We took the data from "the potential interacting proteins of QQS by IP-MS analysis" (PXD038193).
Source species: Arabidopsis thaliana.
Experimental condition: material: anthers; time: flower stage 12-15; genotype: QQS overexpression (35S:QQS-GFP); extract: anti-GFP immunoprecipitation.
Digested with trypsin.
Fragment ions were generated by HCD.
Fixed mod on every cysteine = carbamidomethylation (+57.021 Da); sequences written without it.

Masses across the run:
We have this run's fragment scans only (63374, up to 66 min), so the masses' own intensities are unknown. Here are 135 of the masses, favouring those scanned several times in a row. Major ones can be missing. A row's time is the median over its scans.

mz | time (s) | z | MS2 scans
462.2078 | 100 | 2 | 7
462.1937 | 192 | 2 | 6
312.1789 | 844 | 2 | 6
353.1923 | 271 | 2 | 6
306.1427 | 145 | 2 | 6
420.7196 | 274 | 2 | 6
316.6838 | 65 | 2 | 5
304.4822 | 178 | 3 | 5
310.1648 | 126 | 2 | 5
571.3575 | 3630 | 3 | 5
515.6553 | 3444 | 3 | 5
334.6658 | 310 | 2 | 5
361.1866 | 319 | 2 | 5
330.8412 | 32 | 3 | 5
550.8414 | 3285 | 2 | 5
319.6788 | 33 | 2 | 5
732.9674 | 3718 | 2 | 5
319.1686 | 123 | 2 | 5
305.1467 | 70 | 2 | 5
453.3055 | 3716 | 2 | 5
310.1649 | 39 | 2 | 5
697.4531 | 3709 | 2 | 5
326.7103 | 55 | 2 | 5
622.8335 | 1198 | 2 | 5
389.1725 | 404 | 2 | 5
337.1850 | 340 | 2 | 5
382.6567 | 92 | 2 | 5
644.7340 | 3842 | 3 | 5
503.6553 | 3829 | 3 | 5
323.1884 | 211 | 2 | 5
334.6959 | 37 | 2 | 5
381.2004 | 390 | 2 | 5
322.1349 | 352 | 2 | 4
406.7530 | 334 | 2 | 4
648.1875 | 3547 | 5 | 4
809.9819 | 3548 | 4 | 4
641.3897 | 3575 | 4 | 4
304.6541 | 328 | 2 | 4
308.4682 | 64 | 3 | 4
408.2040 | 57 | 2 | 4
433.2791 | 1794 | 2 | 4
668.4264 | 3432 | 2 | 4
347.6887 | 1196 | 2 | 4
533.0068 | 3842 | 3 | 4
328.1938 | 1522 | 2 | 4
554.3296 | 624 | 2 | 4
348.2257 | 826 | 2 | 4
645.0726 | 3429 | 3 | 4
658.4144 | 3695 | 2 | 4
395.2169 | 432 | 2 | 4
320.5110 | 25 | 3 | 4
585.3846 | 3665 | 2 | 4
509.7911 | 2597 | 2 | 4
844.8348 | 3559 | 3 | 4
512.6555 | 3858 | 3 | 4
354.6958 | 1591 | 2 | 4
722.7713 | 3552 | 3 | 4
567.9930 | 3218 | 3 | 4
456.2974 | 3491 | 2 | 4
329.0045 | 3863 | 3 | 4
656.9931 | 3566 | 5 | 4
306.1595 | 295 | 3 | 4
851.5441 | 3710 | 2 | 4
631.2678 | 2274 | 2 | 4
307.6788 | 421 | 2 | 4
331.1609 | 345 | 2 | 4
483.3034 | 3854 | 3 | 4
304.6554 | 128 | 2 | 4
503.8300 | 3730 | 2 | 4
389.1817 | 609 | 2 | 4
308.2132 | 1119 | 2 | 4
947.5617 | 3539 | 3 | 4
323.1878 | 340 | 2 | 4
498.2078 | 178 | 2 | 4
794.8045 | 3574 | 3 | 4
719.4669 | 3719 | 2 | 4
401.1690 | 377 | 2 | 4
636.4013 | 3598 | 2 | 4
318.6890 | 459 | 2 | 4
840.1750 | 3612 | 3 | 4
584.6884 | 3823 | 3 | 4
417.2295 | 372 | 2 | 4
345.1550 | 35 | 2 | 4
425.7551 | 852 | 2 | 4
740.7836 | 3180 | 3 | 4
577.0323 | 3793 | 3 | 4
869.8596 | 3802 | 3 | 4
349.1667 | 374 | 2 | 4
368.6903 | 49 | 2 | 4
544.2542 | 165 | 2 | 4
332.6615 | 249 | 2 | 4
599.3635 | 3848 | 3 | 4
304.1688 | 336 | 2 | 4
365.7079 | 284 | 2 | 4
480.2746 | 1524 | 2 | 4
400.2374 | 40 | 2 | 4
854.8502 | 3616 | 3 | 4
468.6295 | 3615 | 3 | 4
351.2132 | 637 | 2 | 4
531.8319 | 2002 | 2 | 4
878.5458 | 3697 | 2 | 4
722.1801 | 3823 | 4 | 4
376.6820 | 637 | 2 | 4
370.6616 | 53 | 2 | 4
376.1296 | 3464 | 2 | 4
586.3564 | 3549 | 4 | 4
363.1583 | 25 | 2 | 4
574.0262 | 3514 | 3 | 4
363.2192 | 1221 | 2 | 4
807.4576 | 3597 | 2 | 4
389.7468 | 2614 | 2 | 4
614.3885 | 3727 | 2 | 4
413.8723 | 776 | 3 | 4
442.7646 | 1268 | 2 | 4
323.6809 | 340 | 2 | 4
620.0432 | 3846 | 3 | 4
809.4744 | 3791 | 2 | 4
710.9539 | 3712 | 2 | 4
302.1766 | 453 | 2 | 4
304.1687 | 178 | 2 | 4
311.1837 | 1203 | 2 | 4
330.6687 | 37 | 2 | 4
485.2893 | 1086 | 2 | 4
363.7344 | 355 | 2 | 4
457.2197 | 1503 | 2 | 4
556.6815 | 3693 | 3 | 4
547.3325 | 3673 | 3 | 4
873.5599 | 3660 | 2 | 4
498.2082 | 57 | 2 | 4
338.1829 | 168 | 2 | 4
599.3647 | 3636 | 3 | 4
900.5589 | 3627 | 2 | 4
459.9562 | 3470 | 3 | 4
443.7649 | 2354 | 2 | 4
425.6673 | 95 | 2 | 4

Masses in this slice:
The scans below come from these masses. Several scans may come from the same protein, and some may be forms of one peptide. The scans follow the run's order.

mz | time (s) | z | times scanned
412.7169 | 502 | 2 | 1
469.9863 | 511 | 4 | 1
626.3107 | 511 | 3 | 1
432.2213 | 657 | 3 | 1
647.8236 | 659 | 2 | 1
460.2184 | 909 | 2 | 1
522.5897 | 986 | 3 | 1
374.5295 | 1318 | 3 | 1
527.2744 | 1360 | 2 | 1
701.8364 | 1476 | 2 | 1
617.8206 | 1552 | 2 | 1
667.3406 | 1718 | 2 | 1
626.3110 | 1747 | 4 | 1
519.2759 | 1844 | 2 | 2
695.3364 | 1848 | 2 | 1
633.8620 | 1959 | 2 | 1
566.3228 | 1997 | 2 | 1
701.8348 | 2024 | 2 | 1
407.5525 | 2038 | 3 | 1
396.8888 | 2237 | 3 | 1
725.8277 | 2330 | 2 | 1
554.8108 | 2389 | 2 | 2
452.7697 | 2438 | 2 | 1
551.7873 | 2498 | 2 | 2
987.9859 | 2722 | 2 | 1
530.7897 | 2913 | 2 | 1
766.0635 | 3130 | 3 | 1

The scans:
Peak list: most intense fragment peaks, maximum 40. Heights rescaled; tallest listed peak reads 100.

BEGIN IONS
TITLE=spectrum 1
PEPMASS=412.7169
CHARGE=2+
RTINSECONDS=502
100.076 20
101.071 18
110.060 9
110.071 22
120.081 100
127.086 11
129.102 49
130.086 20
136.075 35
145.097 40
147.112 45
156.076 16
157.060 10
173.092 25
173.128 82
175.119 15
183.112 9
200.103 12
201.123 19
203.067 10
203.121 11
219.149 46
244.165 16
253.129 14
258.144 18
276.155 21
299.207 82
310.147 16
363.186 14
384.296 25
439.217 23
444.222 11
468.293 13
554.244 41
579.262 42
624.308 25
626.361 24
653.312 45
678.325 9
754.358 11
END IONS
Putative IDs:
1. TVTNVGPH (50%)
From: Subtilisin-like protease SBT1.3 (SBT1.3, Q9FLI4), if the peptide is right
Assignments:
- 173.128: a2
- 624.308: y6
- 110.071: immonium H
- 201.123: b2
- 156.076: y1
- 310.147: y3
- 253.129: y2
- 183.112: b2-18

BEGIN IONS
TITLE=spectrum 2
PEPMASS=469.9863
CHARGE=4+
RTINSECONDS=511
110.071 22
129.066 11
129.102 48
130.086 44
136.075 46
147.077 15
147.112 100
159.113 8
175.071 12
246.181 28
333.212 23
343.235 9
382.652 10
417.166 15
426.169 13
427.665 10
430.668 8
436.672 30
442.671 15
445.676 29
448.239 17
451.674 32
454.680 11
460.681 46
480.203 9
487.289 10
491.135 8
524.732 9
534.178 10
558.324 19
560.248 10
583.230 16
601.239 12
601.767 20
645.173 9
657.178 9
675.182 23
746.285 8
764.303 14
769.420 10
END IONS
Putative IDs:
1. DRDGHGTHTAATVAGSPVK (90%)
From: Subtilisin-like protease SBT1.3 (SBT1.3, Q9FLI4)
Assignments:
- 147.112: y1
- 129.102: y1-18
- 130.086: y1-17
- 246.181: y2
- 110.071: immonium H
- 601.767: b12-18(2+)
- 558.324: y6
- 426.169: b4-18
- 487.289: y5
- 560.248: b11(2+)
- 343.235: y3
- 524.732: b10(2+)
- 480.203: b9-18(2+)

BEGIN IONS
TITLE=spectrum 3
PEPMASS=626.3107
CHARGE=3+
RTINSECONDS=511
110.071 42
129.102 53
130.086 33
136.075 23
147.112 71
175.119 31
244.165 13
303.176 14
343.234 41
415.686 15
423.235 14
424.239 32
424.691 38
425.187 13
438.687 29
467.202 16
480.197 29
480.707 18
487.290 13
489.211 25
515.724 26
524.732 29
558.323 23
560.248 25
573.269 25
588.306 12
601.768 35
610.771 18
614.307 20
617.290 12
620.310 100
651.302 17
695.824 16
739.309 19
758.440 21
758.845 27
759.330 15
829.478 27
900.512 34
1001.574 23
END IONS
The same neutral mass as scan 2, in a different charge state and at about the same time. Recurring here: that scan's b10(2+), b11(2+), y1, y3, y5 and y6.
Putative IDs:
1. DRDGHGTHTAATVAGSPVK (99%)
From: Subtilisin-like protease SBT1.3 (SBT1.3, Q9FLI4)
Assignments:
- 620.310: parent-18(3+)
- 147.112: y1
- 129.102: y1-18
- 110.071: immonium H
- 343.234: y3
- 601.768: b12-18(2+)
- 900.512: y10
- 130.086: y1-17
- 438.687: b8(2+)
- 524.732: b10(2+)
- 829.478: y9
- 758.845: b16-18(2+)
- 515.724: b10-18(2+)
- 489.211: b9(2+)
- 560.248: b11(2+)
- 558.323: y6
- 758.440: y8
- 739.309: b7
- 610.771: b12(2+)
- 651.302: b13-18(2+)
- 695.824: b14(2+)
- 759.330: b16-17(2+)
- 487.290: y5

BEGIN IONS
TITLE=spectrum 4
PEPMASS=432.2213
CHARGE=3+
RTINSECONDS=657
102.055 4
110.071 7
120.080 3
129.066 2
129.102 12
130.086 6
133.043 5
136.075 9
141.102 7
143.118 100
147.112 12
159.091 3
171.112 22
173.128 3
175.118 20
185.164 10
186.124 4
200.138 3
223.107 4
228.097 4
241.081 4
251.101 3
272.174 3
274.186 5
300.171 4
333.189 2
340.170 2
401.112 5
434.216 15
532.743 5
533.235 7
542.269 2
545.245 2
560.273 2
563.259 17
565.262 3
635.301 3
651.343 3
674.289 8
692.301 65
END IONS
Putative IDs:
1. VIQQEHYSYK (60%)
From: Eukaryotic translation initiation factor 3 subunit E (TIF3E1, Q9C5Z3), if the peptide is right
Assignments:
- 129.102: y1-18
- 147.112: y1
- 185.164: a2
- 136.075: immonium Y
- 110.071: immonium H
- 533.235: y8-17(2+)
- 130.086: y1-17
- 532.743: y8-18(2+)
- 102.055: immonium E
- 560.273: y4
- 542.269: y4-18
- 340.170: y5-18(2+)

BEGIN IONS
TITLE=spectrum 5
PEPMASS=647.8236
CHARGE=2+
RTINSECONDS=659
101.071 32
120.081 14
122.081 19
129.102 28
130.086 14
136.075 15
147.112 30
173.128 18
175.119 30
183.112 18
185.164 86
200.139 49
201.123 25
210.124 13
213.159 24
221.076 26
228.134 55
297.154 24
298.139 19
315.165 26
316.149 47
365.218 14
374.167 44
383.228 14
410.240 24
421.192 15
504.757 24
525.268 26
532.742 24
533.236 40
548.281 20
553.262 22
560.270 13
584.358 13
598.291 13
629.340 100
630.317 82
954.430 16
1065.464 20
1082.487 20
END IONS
Putative IDs:
1. VIQQEHYSYK (99%)
From: Eukaryotic translation initiation factor 3 subunit E (TIF3E1, Q9C5Z3)
Assignments:
- 185.164: a2
- 533.236: y8-17(2+)
- 101.071: immonium Q
- 147.112: y1
- 129.102: y1-18
- 213.159: b2
- 532.742: y8-18(2+)
- 1082.487: y8
- 1065.464: y8-17
- 954.430: y7
- 136.075: immonium Y
- 130.086: y1-17
- 560.270: y4
- 598.291: y9(2+)

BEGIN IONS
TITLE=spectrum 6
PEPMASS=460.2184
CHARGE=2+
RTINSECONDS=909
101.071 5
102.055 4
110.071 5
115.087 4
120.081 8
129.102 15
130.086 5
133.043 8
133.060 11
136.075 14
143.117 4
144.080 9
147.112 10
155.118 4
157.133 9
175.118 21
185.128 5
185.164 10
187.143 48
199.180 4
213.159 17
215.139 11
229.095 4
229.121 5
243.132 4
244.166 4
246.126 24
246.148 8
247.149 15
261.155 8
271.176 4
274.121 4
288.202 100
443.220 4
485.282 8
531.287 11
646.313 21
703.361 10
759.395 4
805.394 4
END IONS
Putative IDs:
1. CLDGALDR (85%)
2. CLDGADLR (10%)
The order of two neighbouring residues is in doubt.
From: Subtilisin-like protease SBT1.3 (SBT1.3, Q9FLI4)
Assignments for the leading candidate:
- 246.126: a2
- 175.118: y1
- 646.313: y6
- 531.287: y5
- 133.043: a1
- 229.121: y4-17(2+)
- 759.395: y7
- 274.121: b2

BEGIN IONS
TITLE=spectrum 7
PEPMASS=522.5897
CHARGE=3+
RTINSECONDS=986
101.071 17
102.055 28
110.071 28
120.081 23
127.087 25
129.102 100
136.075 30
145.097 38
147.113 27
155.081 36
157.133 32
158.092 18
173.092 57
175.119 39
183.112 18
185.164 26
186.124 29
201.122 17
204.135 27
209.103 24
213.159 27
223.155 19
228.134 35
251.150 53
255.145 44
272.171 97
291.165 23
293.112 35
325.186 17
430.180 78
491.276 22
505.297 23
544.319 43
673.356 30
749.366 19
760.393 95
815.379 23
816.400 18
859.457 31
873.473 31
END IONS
Putative IDs:
1. TKDELTEEESLSGK (90%)
From: Probable aquaporin PIP2-6 (PIP2-6, Q9ZV07)
Assignments:
- 129.102: y1-18
- 173.092: b3(2+)
- 186.124: y2-18
- 102.055: immonium E
- 204.135: y2
- 147.113: y1
- 291.165: y3
- 491.276: y5
- 749.366: y7

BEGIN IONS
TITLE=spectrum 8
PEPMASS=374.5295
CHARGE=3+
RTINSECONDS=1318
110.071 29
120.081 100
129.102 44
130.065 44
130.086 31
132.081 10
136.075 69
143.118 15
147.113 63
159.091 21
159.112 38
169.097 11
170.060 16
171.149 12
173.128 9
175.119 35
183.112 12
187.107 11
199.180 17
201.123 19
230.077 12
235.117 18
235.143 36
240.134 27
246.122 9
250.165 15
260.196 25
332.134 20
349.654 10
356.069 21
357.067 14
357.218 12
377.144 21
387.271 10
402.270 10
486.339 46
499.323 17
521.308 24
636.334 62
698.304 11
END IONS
Putative IDs:
1. HPDWSPAAIK (98%)
From: Subtilisin-like protease SBT1.3 (SBT1.3, Q9FLI4) (or a close relative)
Assignments:
- 147.113: y1
- 129.102: y1-18
- 130.086: y1-17
- 110.071: immonium H
- 240.134: internal PAA
- 260.196: y2
- 159.091: immonium W
- 332.134: b3-18
- 235.117: b2
- 499.323: y5
- 250.165: y5(2+)
- 402.270: y4

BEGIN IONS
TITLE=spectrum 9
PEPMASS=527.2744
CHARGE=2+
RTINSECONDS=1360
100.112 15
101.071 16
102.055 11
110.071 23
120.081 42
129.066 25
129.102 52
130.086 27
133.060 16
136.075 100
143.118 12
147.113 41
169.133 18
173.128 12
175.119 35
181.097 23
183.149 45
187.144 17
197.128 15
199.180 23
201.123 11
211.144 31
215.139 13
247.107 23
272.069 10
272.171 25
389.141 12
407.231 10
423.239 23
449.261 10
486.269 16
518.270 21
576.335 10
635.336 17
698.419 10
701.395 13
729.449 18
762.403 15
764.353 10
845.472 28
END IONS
Putative IDs:
1. QYNLQM[Oxidation]LK (90%)
From: Eukaryotic translation initiation factor 3 subunit E (TIF3E1, Q9C5Z3)
Assignments:
- 136.075: immonium Y
- 129.102: y1-18
- 147.113: y1
- 130.086: y1-17
- 518.270: parent-18(2+)
- 101.071: a1
- 762.403: y6
- 389.141: b3-17
- 407.231: y3
- 698.419: y6-64

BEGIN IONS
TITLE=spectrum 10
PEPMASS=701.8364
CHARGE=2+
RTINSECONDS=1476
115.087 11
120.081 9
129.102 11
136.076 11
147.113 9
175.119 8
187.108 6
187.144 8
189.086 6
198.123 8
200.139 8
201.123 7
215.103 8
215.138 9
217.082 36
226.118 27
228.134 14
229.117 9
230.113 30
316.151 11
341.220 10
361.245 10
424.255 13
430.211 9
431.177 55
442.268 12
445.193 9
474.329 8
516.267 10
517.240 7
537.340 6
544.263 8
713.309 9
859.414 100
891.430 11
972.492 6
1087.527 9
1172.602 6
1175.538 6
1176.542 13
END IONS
Putative IDs:
1. TDVDIPGGGESLDK (90%)
From: Phosphoglycerate mutase-like protein 4 (At3g50520, Q9SCS3)
Assignments:
- 859.414: y9
- 431.177: b4
- 217.082: b2
- 129.102: y1-18
- 316.151: b3
- 516.267: a5
- 147.113: y1
- 445.193: internal ESLD
- 229.117: internal DI
- 1087.527: y11
- 430.211: y9(2+)
- 544.263: b5
- 215.103: internal DV
- 201.123: internal SL
- 972.492: y10
- 187.108: internal DV-28
- 189.086: a2

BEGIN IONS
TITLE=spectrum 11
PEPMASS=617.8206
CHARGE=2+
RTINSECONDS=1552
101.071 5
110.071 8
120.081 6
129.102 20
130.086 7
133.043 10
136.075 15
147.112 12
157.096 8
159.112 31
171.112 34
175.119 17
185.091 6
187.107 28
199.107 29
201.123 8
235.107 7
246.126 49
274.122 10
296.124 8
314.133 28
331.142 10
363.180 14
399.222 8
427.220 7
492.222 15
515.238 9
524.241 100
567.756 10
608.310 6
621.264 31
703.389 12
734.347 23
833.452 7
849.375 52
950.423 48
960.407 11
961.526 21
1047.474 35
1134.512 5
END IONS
Putative IDs:
1. CLGATCGVGLVK (75%)
From: Probable aquaporin PIP2-6 (PIP2-6, Q9ZV07), if the peptide is right
Assignments:
- 246.126: a2
- 129.102: y1-18
- 147.112: y1
- 133.043: a1
- 331.142: b3
- 274.122: b2
- 833.452: y8
- 130.086: y1-17

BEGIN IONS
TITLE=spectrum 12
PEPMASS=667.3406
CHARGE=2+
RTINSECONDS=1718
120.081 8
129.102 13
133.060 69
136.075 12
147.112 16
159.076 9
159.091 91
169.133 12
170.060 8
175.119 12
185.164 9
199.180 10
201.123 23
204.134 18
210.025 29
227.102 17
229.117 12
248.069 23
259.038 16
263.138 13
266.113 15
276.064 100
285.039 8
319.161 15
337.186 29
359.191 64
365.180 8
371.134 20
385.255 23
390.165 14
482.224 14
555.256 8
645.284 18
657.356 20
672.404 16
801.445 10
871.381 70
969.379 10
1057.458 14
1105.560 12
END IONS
Putative IDs:
1. VEDGNFSTVPLR (90%)
From: Eukaryotic translation initiation factor 3 subunit E (TIF3E1, Q9C5Z3)
Assignments:
- 201.123: a2
- 385.255: y3
- 672.404: y6
- 1105.560: y10
- 229.117: b2
- 175.119: y1
- 120.081: immonium F
Likely also present: DCWPEYYDGK, 2+, precursor 666.76. Ions: y1 147.112, y2 204.134, b2 276.064, y3 319.161, y4 482.224, y5 645.284, y7 871.381, y8 1057.458

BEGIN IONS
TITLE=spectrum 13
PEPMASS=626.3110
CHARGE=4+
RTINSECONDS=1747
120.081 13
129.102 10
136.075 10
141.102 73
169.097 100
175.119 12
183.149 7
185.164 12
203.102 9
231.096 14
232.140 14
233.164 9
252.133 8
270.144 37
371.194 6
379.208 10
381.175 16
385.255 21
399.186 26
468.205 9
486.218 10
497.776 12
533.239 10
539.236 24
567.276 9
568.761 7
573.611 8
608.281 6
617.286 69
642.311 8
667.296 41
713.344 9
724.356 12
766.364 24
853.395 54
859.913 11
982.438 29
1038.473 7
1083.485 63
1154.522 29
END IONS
Putative IDs:
1. PLTDASGAAPSSPYDHGAGHIDPLR (80%)
From: Subtilisin-like protease SBT1.3 (SBT1.3, Q9FLI4), if the peptide is right
Assignments:
- 766.364: b9-18
- 385.255: y3
- 175.119: y1
- 724.356: y13(2+)
- 859.913: y16(2+)
- 136.075: immonium Y
- 567.276: b6-18
- 713.344: b8
- 573.611: y16(3+)
- 642.311: b7
- 183.149: a2

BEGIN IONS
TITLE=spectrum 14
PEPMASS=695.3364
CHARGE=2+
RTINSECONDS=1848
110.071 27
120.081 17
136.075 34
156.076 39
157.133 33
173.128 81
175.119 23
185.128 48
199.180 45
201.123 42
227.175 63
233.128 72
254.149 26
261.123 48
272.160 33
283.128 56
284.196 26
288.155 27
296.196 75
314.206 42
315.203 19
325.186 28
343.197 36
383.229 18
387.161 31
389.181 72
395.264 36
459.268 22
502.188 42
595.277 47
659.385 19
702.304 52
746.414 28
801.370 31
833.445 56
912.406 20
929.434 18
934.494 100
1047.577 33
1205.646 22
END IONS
Putative IDs: unassigned

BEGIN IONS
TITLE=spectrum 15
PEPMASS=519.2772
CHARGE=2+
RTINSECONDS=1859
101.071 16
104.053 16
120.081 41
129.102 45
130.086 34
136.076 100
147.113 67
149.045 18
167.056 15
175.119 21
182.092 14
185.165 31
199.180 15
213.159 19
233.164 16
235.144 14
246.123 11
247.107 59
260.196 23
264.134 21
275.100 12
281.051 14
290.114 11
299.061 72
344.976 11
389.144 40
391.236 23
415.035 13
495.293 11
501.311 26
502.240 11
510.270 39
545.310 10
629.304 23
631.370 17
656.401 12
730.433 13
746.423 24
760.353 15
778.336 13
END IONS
Relative to scan 9, this peptide measures about 15.99 Da lighter. The peaks in common include scan 9's y1. Moved by the same mass: that scan's y3 to 391.236, y6 to 746.423.
Putative IDs:
1. QYNLQMLK (98%)
From: Eukaryotic translation initiation factor 3 subunit E (TIF3E1, Q9C5Z3)
Assignments:
- 136.076: immonium Y
- 147.113: y1
- 129.102: y1-18
- 389.144: b3-17
- 510.270: parent-18(2+)
- 130.086: y1-17
- 746.423: y6
- 260.196: y2
- 629.304: b5-18
- 391.236: y3
- 264.134: a2
- 101.071: a1
- 104.053: immonium M
- 760.353: b6-18
- 275.100: b2-17

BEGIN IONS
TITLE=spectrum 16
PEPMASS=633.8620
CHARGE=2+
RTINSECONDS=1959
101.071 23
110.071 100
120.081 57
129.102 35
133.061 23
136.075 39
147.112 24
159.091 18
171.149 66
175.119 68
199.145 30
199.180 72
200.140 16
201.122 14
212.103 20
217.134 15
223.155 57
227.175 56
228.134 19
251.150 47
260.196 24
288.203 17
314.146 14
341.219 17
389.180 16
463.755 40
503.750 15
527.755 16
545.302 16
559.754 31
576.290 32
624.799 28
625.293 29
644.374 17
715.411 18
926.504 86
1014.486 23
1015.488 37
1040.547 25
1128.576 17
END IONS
Putative IDs:
1. LLNPNAVQELR (99%)
From: Eukaryotic translation initiation factor 3 subunit E (TIF3E1, Q9C5Z3)
Assignments:
- 926.504: y8
- 199.180: a2
- 175.119: y1
- 227.175: b2
- 463.755: y8(2+)
- 1040.547: y9
- 101.071: immonium Q
- 715.411: y6
- 341.219: b3
- 288.203: y2
- 644.374: y5
- 545.302: y4

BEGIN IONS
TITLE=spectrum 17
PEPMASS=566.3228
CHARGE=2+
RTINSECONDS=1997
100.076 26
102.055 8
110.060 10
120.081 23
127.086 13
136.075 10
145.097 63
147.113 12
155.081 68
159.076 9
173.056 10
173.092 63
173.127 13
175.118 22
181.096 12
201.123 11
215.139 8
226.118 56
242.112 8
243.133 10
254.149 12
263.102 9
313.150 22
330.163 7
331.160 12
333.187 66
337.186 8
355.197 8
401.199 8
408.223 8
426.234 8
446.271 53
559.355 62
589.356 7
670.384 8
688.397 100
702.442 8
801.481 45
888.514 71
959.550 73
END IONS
Putative IDs:
1. ATASLEILGTR (99%)
From: Subtilisin-like protease SBT1.3 (SBT1.3, Q9FLI4)
Assignments:
- 688.397: y6
- 959.550: y9
- 888.514: y8
- 155.081: b2-18
- 333.187: y3
- 145.097: a2
- 173.092: b2
- 559.355: y5
- 226.118: b3-18
- 446.271: y4
- 801.481: y7
- 313.150: b4-18
- 175.118: y1
- 173.127: internal SL-28
- 331.160: b4
- 201.123: internal SL
- 243.133: internal LE
- 159.076: internal AS
- 401.199: internal ASLE
- 215.139: internal LE-28
- 670.384: y6-18
- 102.055: immonium E
- 426.234: b5-18
- 330.163: internal SLE

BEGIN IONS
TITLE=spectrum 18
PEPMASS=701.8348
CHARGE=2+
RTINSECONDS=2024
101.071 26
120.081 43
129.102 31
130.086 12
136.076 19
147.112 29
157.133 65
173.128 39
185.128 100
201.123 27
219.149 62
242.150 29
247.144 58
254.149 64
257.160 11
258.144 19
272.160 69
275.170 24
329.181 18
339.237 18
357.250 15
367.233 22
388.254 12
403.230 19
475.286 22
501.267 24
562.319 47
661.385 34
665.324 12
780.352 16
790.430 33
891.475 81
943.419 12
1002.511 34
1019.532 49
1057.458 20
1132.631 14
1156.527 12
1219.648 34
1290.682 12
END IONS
Putative IDs:
1. VFVNYDFDGAQK (99%)
From: Eukaryotic translation initiation factor 3 subunit E (TIF3E1, Q9C5Z3)
Assignments:
- 219.149: a2
- 247.144: b2
- 120.081: immonium F
- 129.102: y1-18
- 147.112: y1
- 101.071: immonium Q
- 275.170: y2
- 1057.458: b9
- 258.144: y2-17
- 136.076: immonium Y
- 403.230: y4
- 329.181: y3-17
- 780.352: y7
- 665.324: y6
- 943.419: y8
- 130.086: y1-17
- 1156.527: y10
- 257.160: y2-18

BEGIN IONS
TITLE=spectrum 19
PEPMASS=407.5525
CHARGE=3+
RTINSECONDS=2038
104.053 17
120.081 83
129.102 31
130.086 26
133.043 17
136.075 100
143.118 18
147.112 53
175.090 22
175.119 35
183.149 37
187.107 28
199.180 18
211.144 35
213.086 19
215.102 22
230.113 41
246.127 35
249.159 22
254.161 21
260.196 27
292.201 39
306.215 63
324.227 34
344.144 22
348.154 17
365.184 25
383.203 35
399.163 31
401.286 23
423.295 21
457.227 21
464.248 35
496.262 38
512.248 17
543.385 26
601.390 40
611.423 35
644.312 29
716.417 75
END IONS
Putative IDs:
1. RPEFGGLVW[Dioxidation]K (90%)
From: Subtilisin-like protease SBT1.3 (SBT1.3, Q9FLI4)
Assignments:
- 120.081: immonium F
- 147.112: y1
- 464.248: y3
- 383.203: b3
- 129.102: y1-18
- 644.312: b6
- 130.086: y1-17
- 365.184: y2
- 254.161: b2
- 348.154: y2-17

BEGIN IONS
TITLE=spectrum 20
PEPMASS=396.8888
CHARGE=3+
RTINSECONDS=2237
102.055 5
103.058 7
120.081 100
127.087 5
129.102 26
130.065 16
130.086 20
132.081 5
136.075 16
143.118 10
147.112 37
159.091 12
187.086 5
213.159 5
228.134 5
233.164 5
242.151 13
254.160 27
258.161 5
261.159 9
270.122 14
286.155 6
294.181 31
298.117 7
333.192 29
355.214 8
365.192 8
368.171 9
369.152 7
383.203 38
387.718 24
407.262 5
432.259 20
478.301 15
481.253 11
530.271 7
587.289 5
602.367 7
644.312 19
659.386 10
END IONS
Relative to scan 19, this peptide measures about 31.99 Da lighter. The peaks in common include scan 19's b2, b3, b6 and y1. Shifted by that mass: scan 19's y2 to 333.192, y3 to 432.259.
Putative IDs:
1. RPEFGGLVWK (99%)
From: Subtilisin-like protease SBT1.3 (SBT1.3, Q9FLI4)
Assignments:
- 120.081: immonium F
- 383.203: b3
- 147.112: y1
- 333.192: y2
- 254.160: b2
- 129.102: y1-18
- 130.086: y1-17
- 432.259: y3
- 644.312: b6
- 159.091: immonium W
- 659.386: y6
- 365.192: b3-18
- 602.367: y5
- 530.271: b4
- 286.155: internal VW
- 228.134: internal GGL
- 258.161: internal VW-28
- 213.159: internal LV
- 102.055: immonium E
- 587.289: b5

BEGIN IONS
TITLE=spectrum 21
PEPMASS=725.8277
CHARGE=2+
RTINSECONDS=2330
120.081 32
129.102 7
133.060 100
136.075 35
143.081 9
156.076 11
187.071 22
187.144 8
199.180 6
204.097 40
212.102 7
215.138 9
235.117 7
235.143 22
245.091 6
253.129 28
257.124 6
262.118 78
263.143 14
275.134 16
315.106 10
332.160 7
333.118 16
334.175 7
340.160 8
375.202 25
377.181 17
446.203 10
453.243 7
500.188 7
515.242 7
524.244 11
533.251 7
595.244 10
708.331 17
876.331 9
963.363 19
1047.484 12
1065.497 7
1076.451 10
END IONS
Putative IDs:
1. FNILSGTSMSCPH (50%)
2. FNIISGTSMSCPH (50%)
Mass alone cannot separate the I and L versions.
From: Subtilisin-like protease SBT1.3 (SBT1.3, Q9FLI4) (or a close relative)
Assignments for the leading candidate:
- 262.118: b2
- 120.081: immonium F
- 253.129: y2
- 375.202: b3
- 963.363: y9
- 156.076: y1
- 1076.451: y10
- 876.331: y8
- 235.117: y2-18
- 500.188: y4
- 245.091: b2-17

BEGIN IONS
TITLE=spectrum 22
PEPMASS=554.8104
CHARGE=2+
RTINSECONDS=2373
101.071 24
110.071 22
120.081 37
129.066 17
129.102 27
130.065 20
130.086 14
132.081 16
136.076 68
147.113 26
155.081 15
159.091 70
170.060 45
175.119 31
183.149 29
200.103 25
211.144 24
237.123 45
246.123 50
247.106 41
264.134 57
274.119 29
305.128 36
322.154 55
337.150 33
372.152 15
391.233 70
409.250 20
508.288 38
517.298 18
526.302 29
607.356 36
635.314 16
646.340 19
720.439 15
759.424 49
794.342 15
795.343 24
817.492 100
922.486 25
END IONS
Putative IDs:
1. QYPLVYLGR (99%)
From: Subtilisin-like protease SBT1.3 (SBT1.3, Q9FLI4)
Assignments:
- 817.492: y7
- 136.076: immonium Y
- 264.134: a2
- 508.288: y4
- 607.356: y5
- 175.119: y1
- 274.119: b2-18
- 101.071: a1
- 409.250: y7(2+)
- 720.439: y6
- 372.152: b3-17
Likely also present: WYLELQEK, 2+, precursor 554.79. Ions: y1 147.113, y4 517.298, y5 646.340, y6 759.424, y7 922.486

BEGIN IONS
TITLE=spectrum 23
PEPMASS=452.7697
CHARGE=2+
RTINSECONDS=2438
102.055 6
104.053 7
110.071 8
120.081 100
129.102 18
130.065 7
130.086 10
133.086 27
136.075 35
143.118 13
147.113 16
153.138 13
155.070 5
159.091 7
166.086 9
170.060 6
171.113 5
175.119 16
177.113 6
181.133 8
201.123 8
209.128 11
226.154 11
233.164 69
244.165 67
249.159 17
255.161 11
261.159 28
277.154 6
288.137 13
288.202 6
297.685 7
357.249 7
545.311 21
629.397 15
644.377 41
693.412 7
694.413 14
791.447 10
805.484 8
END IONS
Putative IDs:
1. LFVGMLPK (99%)
From: RNA-binding protein BRN1 (BRN1, Q8LFS6) (or a close relative)
Assignments:
- 120.081: immonium F
- 233.164: a2
- 244.165: y2
- 644.377: y6
- 261.159: b2
- 545.311: y5
- 129.102: y1-18
- 147.113: y1
- 288.137: internal VGM
- 226.154: y2-18
- 791.447: y7
- 130.086: y1-17
- 357.249: y3
- 104.053: immonium M

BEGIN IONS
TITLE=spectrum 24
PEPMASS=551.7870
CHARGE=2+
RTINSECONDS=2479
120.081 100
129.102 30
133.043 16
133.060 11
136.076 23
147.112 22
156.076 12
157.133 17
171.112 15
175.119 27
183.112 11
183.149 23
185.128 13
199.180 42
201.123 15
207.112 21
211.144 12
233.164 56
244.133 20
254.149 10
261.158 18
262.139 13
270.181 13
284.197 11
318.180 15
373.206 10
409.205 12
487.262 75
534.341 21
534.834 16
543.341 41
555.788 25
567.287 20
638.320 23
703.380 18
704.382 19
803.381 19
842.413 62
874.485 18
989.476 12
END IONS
Putative IDs:
1. LFGFAYGTAR (99%)
From: Subtilisin-like protease SBT1.3 (SBT1.3, Q9FLI4)
Assignments:
- 120.081: immonium F
- 842.413: y8
- 233.164: a2
- 175.119: y1
- 638.320: y6
- 136.076: immonium Y
- 567.287: y5
- 261.158: b2
- 318.180: b3
- 989.476: y9

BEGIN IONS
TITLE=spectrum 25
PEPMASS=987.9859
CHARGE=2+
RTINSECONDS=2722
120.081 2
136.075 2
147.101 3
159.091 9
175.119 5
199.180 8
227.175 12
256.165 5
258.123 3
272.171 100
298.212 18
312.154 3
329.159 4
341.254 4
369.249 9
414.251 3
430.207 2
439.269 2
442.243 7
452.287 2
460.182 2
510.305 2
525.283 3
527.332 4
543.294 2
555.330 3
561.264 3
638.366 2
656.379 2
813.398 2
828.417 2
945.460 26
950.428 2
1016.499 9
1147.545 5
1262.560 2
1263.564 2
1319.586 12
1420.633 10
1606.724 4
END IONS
Putative IDs:
1. ILAAWTGDMAPSSLSSDPR (99%)
From: Subtilisin-like protease SBT1.3 (SBT1.3, Q9FLI4)
Assignments:
- 272.171: y2
- 945.460: y9
- 298.212: b3
- 227.175: b2
- 1319.586: y13
- 1420.633: y14
- 369.249: b4
- 1016.499: y10
- 159.091: immonium W
- 199.180: a2
- 442.243: internal LAAW
- 1147.545: y11
- 256.165: internal LAA
- 175.119: y1
- 341.254: a4
- 527.332: a5
- 329.159: internal AAW
- 1606.724: y15
- 561.264: y5
- 555.330: b5
- 258.123: internal AW
- 1263.564: y12 M+1
- 460.182: internal WTGD
- 1262.560: y12
- 828.417: b8
- 656.379: b6
- 638.366: b6-18
- 430.207: internal AAWT

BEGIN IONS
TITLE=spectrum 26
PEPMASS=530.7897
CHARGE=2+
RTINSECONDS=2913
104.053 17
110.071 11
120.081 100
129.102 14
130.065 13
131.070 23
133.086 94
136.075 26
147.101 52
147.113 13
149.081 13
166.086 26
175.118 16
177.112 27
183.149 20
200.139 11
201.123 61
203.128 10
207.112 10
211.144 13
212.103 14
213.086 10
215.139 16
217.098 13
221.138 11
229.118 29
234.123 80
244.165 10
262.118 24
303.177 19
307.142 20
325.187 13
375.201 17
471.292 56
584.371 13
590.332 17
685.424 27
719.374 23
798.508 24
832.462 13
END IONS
Putative IDs:
1. DLIEGLLCK (99%)
From: Serine/threonine-protein kinase GRIK1 (GRIK1, Q93V58) (or a close relative)
Assignments:
- 201.123: a2
- 229.118: b2
- 719.374: y6
- 307.142: y2
- 590.332: y5
- 129.102: y1-18
- 832.462: y7
- 147.113: y1

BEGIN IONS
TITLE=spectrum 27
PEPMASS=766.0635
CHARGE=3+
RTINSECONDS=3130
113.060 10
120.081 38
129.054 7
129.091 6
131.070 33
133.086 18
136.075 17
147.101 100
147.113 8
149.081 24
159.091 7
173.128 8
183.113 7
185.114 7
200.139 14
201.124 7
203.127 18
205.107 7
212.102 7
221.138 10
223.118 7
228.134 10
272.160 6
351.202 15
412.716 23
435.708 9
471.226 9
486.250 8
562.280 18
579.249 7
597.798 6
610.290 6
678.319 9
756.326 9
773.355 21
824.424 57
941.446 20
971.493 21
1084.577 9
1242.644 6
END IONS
Putative IDs:
1. NPGNLNYPAISALFPENTHVK (90%)
From: Subtilisin-like protease SBT1.3 (SBT1.3, Q9FLI4)
Assignments:
- 824.424: y7
- 120.081: immonium F
- 412.716: y7(2+)
- 971.493: y8
- 773.355: b7
- 941.446: b9
- 136.075: immonium Y
- 678.319: internal PENTHV
- 1084.577: y9
- 756.326: b7-17
- 486.250: y8(2+)
- 147.113: y1
- 212.102: b2
- 579.249: internal PENTH
- 272.160: internal AIS
- 1242.644: y11
- 610.290: b6

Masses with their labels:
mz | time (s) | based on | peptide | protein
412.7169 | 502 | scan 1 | TVTNVGPH (uncertain) | SBT1.3, if the peptide is right
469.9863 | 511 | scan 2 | DRDGHGTHTAATVAGSPVK | SBT1.3
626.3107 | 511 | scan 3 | DRDGHGTHTAATVAGSPVK | SBT1.3
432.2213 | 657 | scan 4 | VIQQEHYSYK (uncertain) | TIF3E1, if the peptide is right
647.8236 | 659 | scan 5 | VIQQEHYSYK | TIF3E1
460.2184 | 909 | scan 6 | CLDGALDR | SBT1.3
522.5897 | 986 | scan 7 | TKDELTEEESLSGK | PIP2-6
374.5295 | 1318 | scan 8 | HPDWSPAAIK | SBT1.3 (or a close relative)
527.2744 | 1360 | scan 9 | QYNLQM[Oxidation]LK | TIF3E1
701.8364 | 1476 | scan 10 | TDVDIPGGGESLDK | At3g50520
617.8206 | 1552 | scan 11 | CLGATCGVGLVK (uncertain) | PIP2-6, if the peptide is right
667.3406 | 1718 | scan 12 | VEDGNFSTVPLR | TIF3E1
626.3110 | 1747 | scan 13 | PLTDASGAAPSSPYDHGAGHIDPLR (uncertain) | SBT1.3, if the peptide is right
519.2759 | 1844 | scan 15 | QYNLQMLK | TIF3E1
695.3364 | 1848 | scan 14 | unknown | -
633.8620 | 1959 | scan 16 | LLNPNAVQELR | TIF3E1
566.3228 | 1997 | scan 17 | ATASLEILGTR | SBT1.3
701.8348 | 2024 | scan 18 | VFVNYDFDGAQK | TIF3E1
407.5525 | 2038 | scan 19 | RPEFGGLVW[Dioxidation]K | SBT1.3
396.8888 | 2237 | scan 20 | RPEFGGLVWK | SBT1.3
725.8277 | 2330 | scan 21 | FNILSGTSMSCPH (I or L uncertain) | SBT1.3 (or a close relative)
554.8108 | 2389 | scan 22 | QYPLVYLGR | SBT1.3
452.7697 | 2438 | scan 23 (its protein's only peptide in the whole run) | LFVGMLPK | BRN1 (or a close relative) (rests on one peptide)
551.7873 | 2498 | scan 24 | LFGFAYGTAR | SBT1.3
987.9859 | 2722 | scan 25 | ILAAWTGDMAPSSLSSDPR | SBT1.3
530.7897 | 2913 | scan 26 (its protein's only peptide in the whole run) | DLIEGLLCK | GRIK1 (or a close relative) (rests on one peptide)
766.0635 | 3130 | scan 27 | NPGNLNYPAISALFPENTHVK | SBT1.3

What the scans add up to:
- Scans 2, 3, 6, 8, 17, 19, 20, 21, 22, 24, 25 and 27: 10 peptides of Subtilisin-like protease SBT1.3 (SBT1.3, Q9FLI4). These scans cover residues 223-241, 245-254, 385-393, 404-411, 485-495, 531-549, 553-565, 577-586, 673-693 and 753-762 of its 780 residues. 2 of the peptides could also come from a close relative. Scans 1 and 13 may belong here too.
- Scans 5, 9, 12, 15, 16 and 18: 5 peptides of Eukaryotic translation initiation factor 3 subunit E (TIF3E1, Q9C5Z3). These scans cover residues 100-110, 114-121, 278-287, 297-308 and 327-338 of its 441 residues. Scan 4 may belong here too.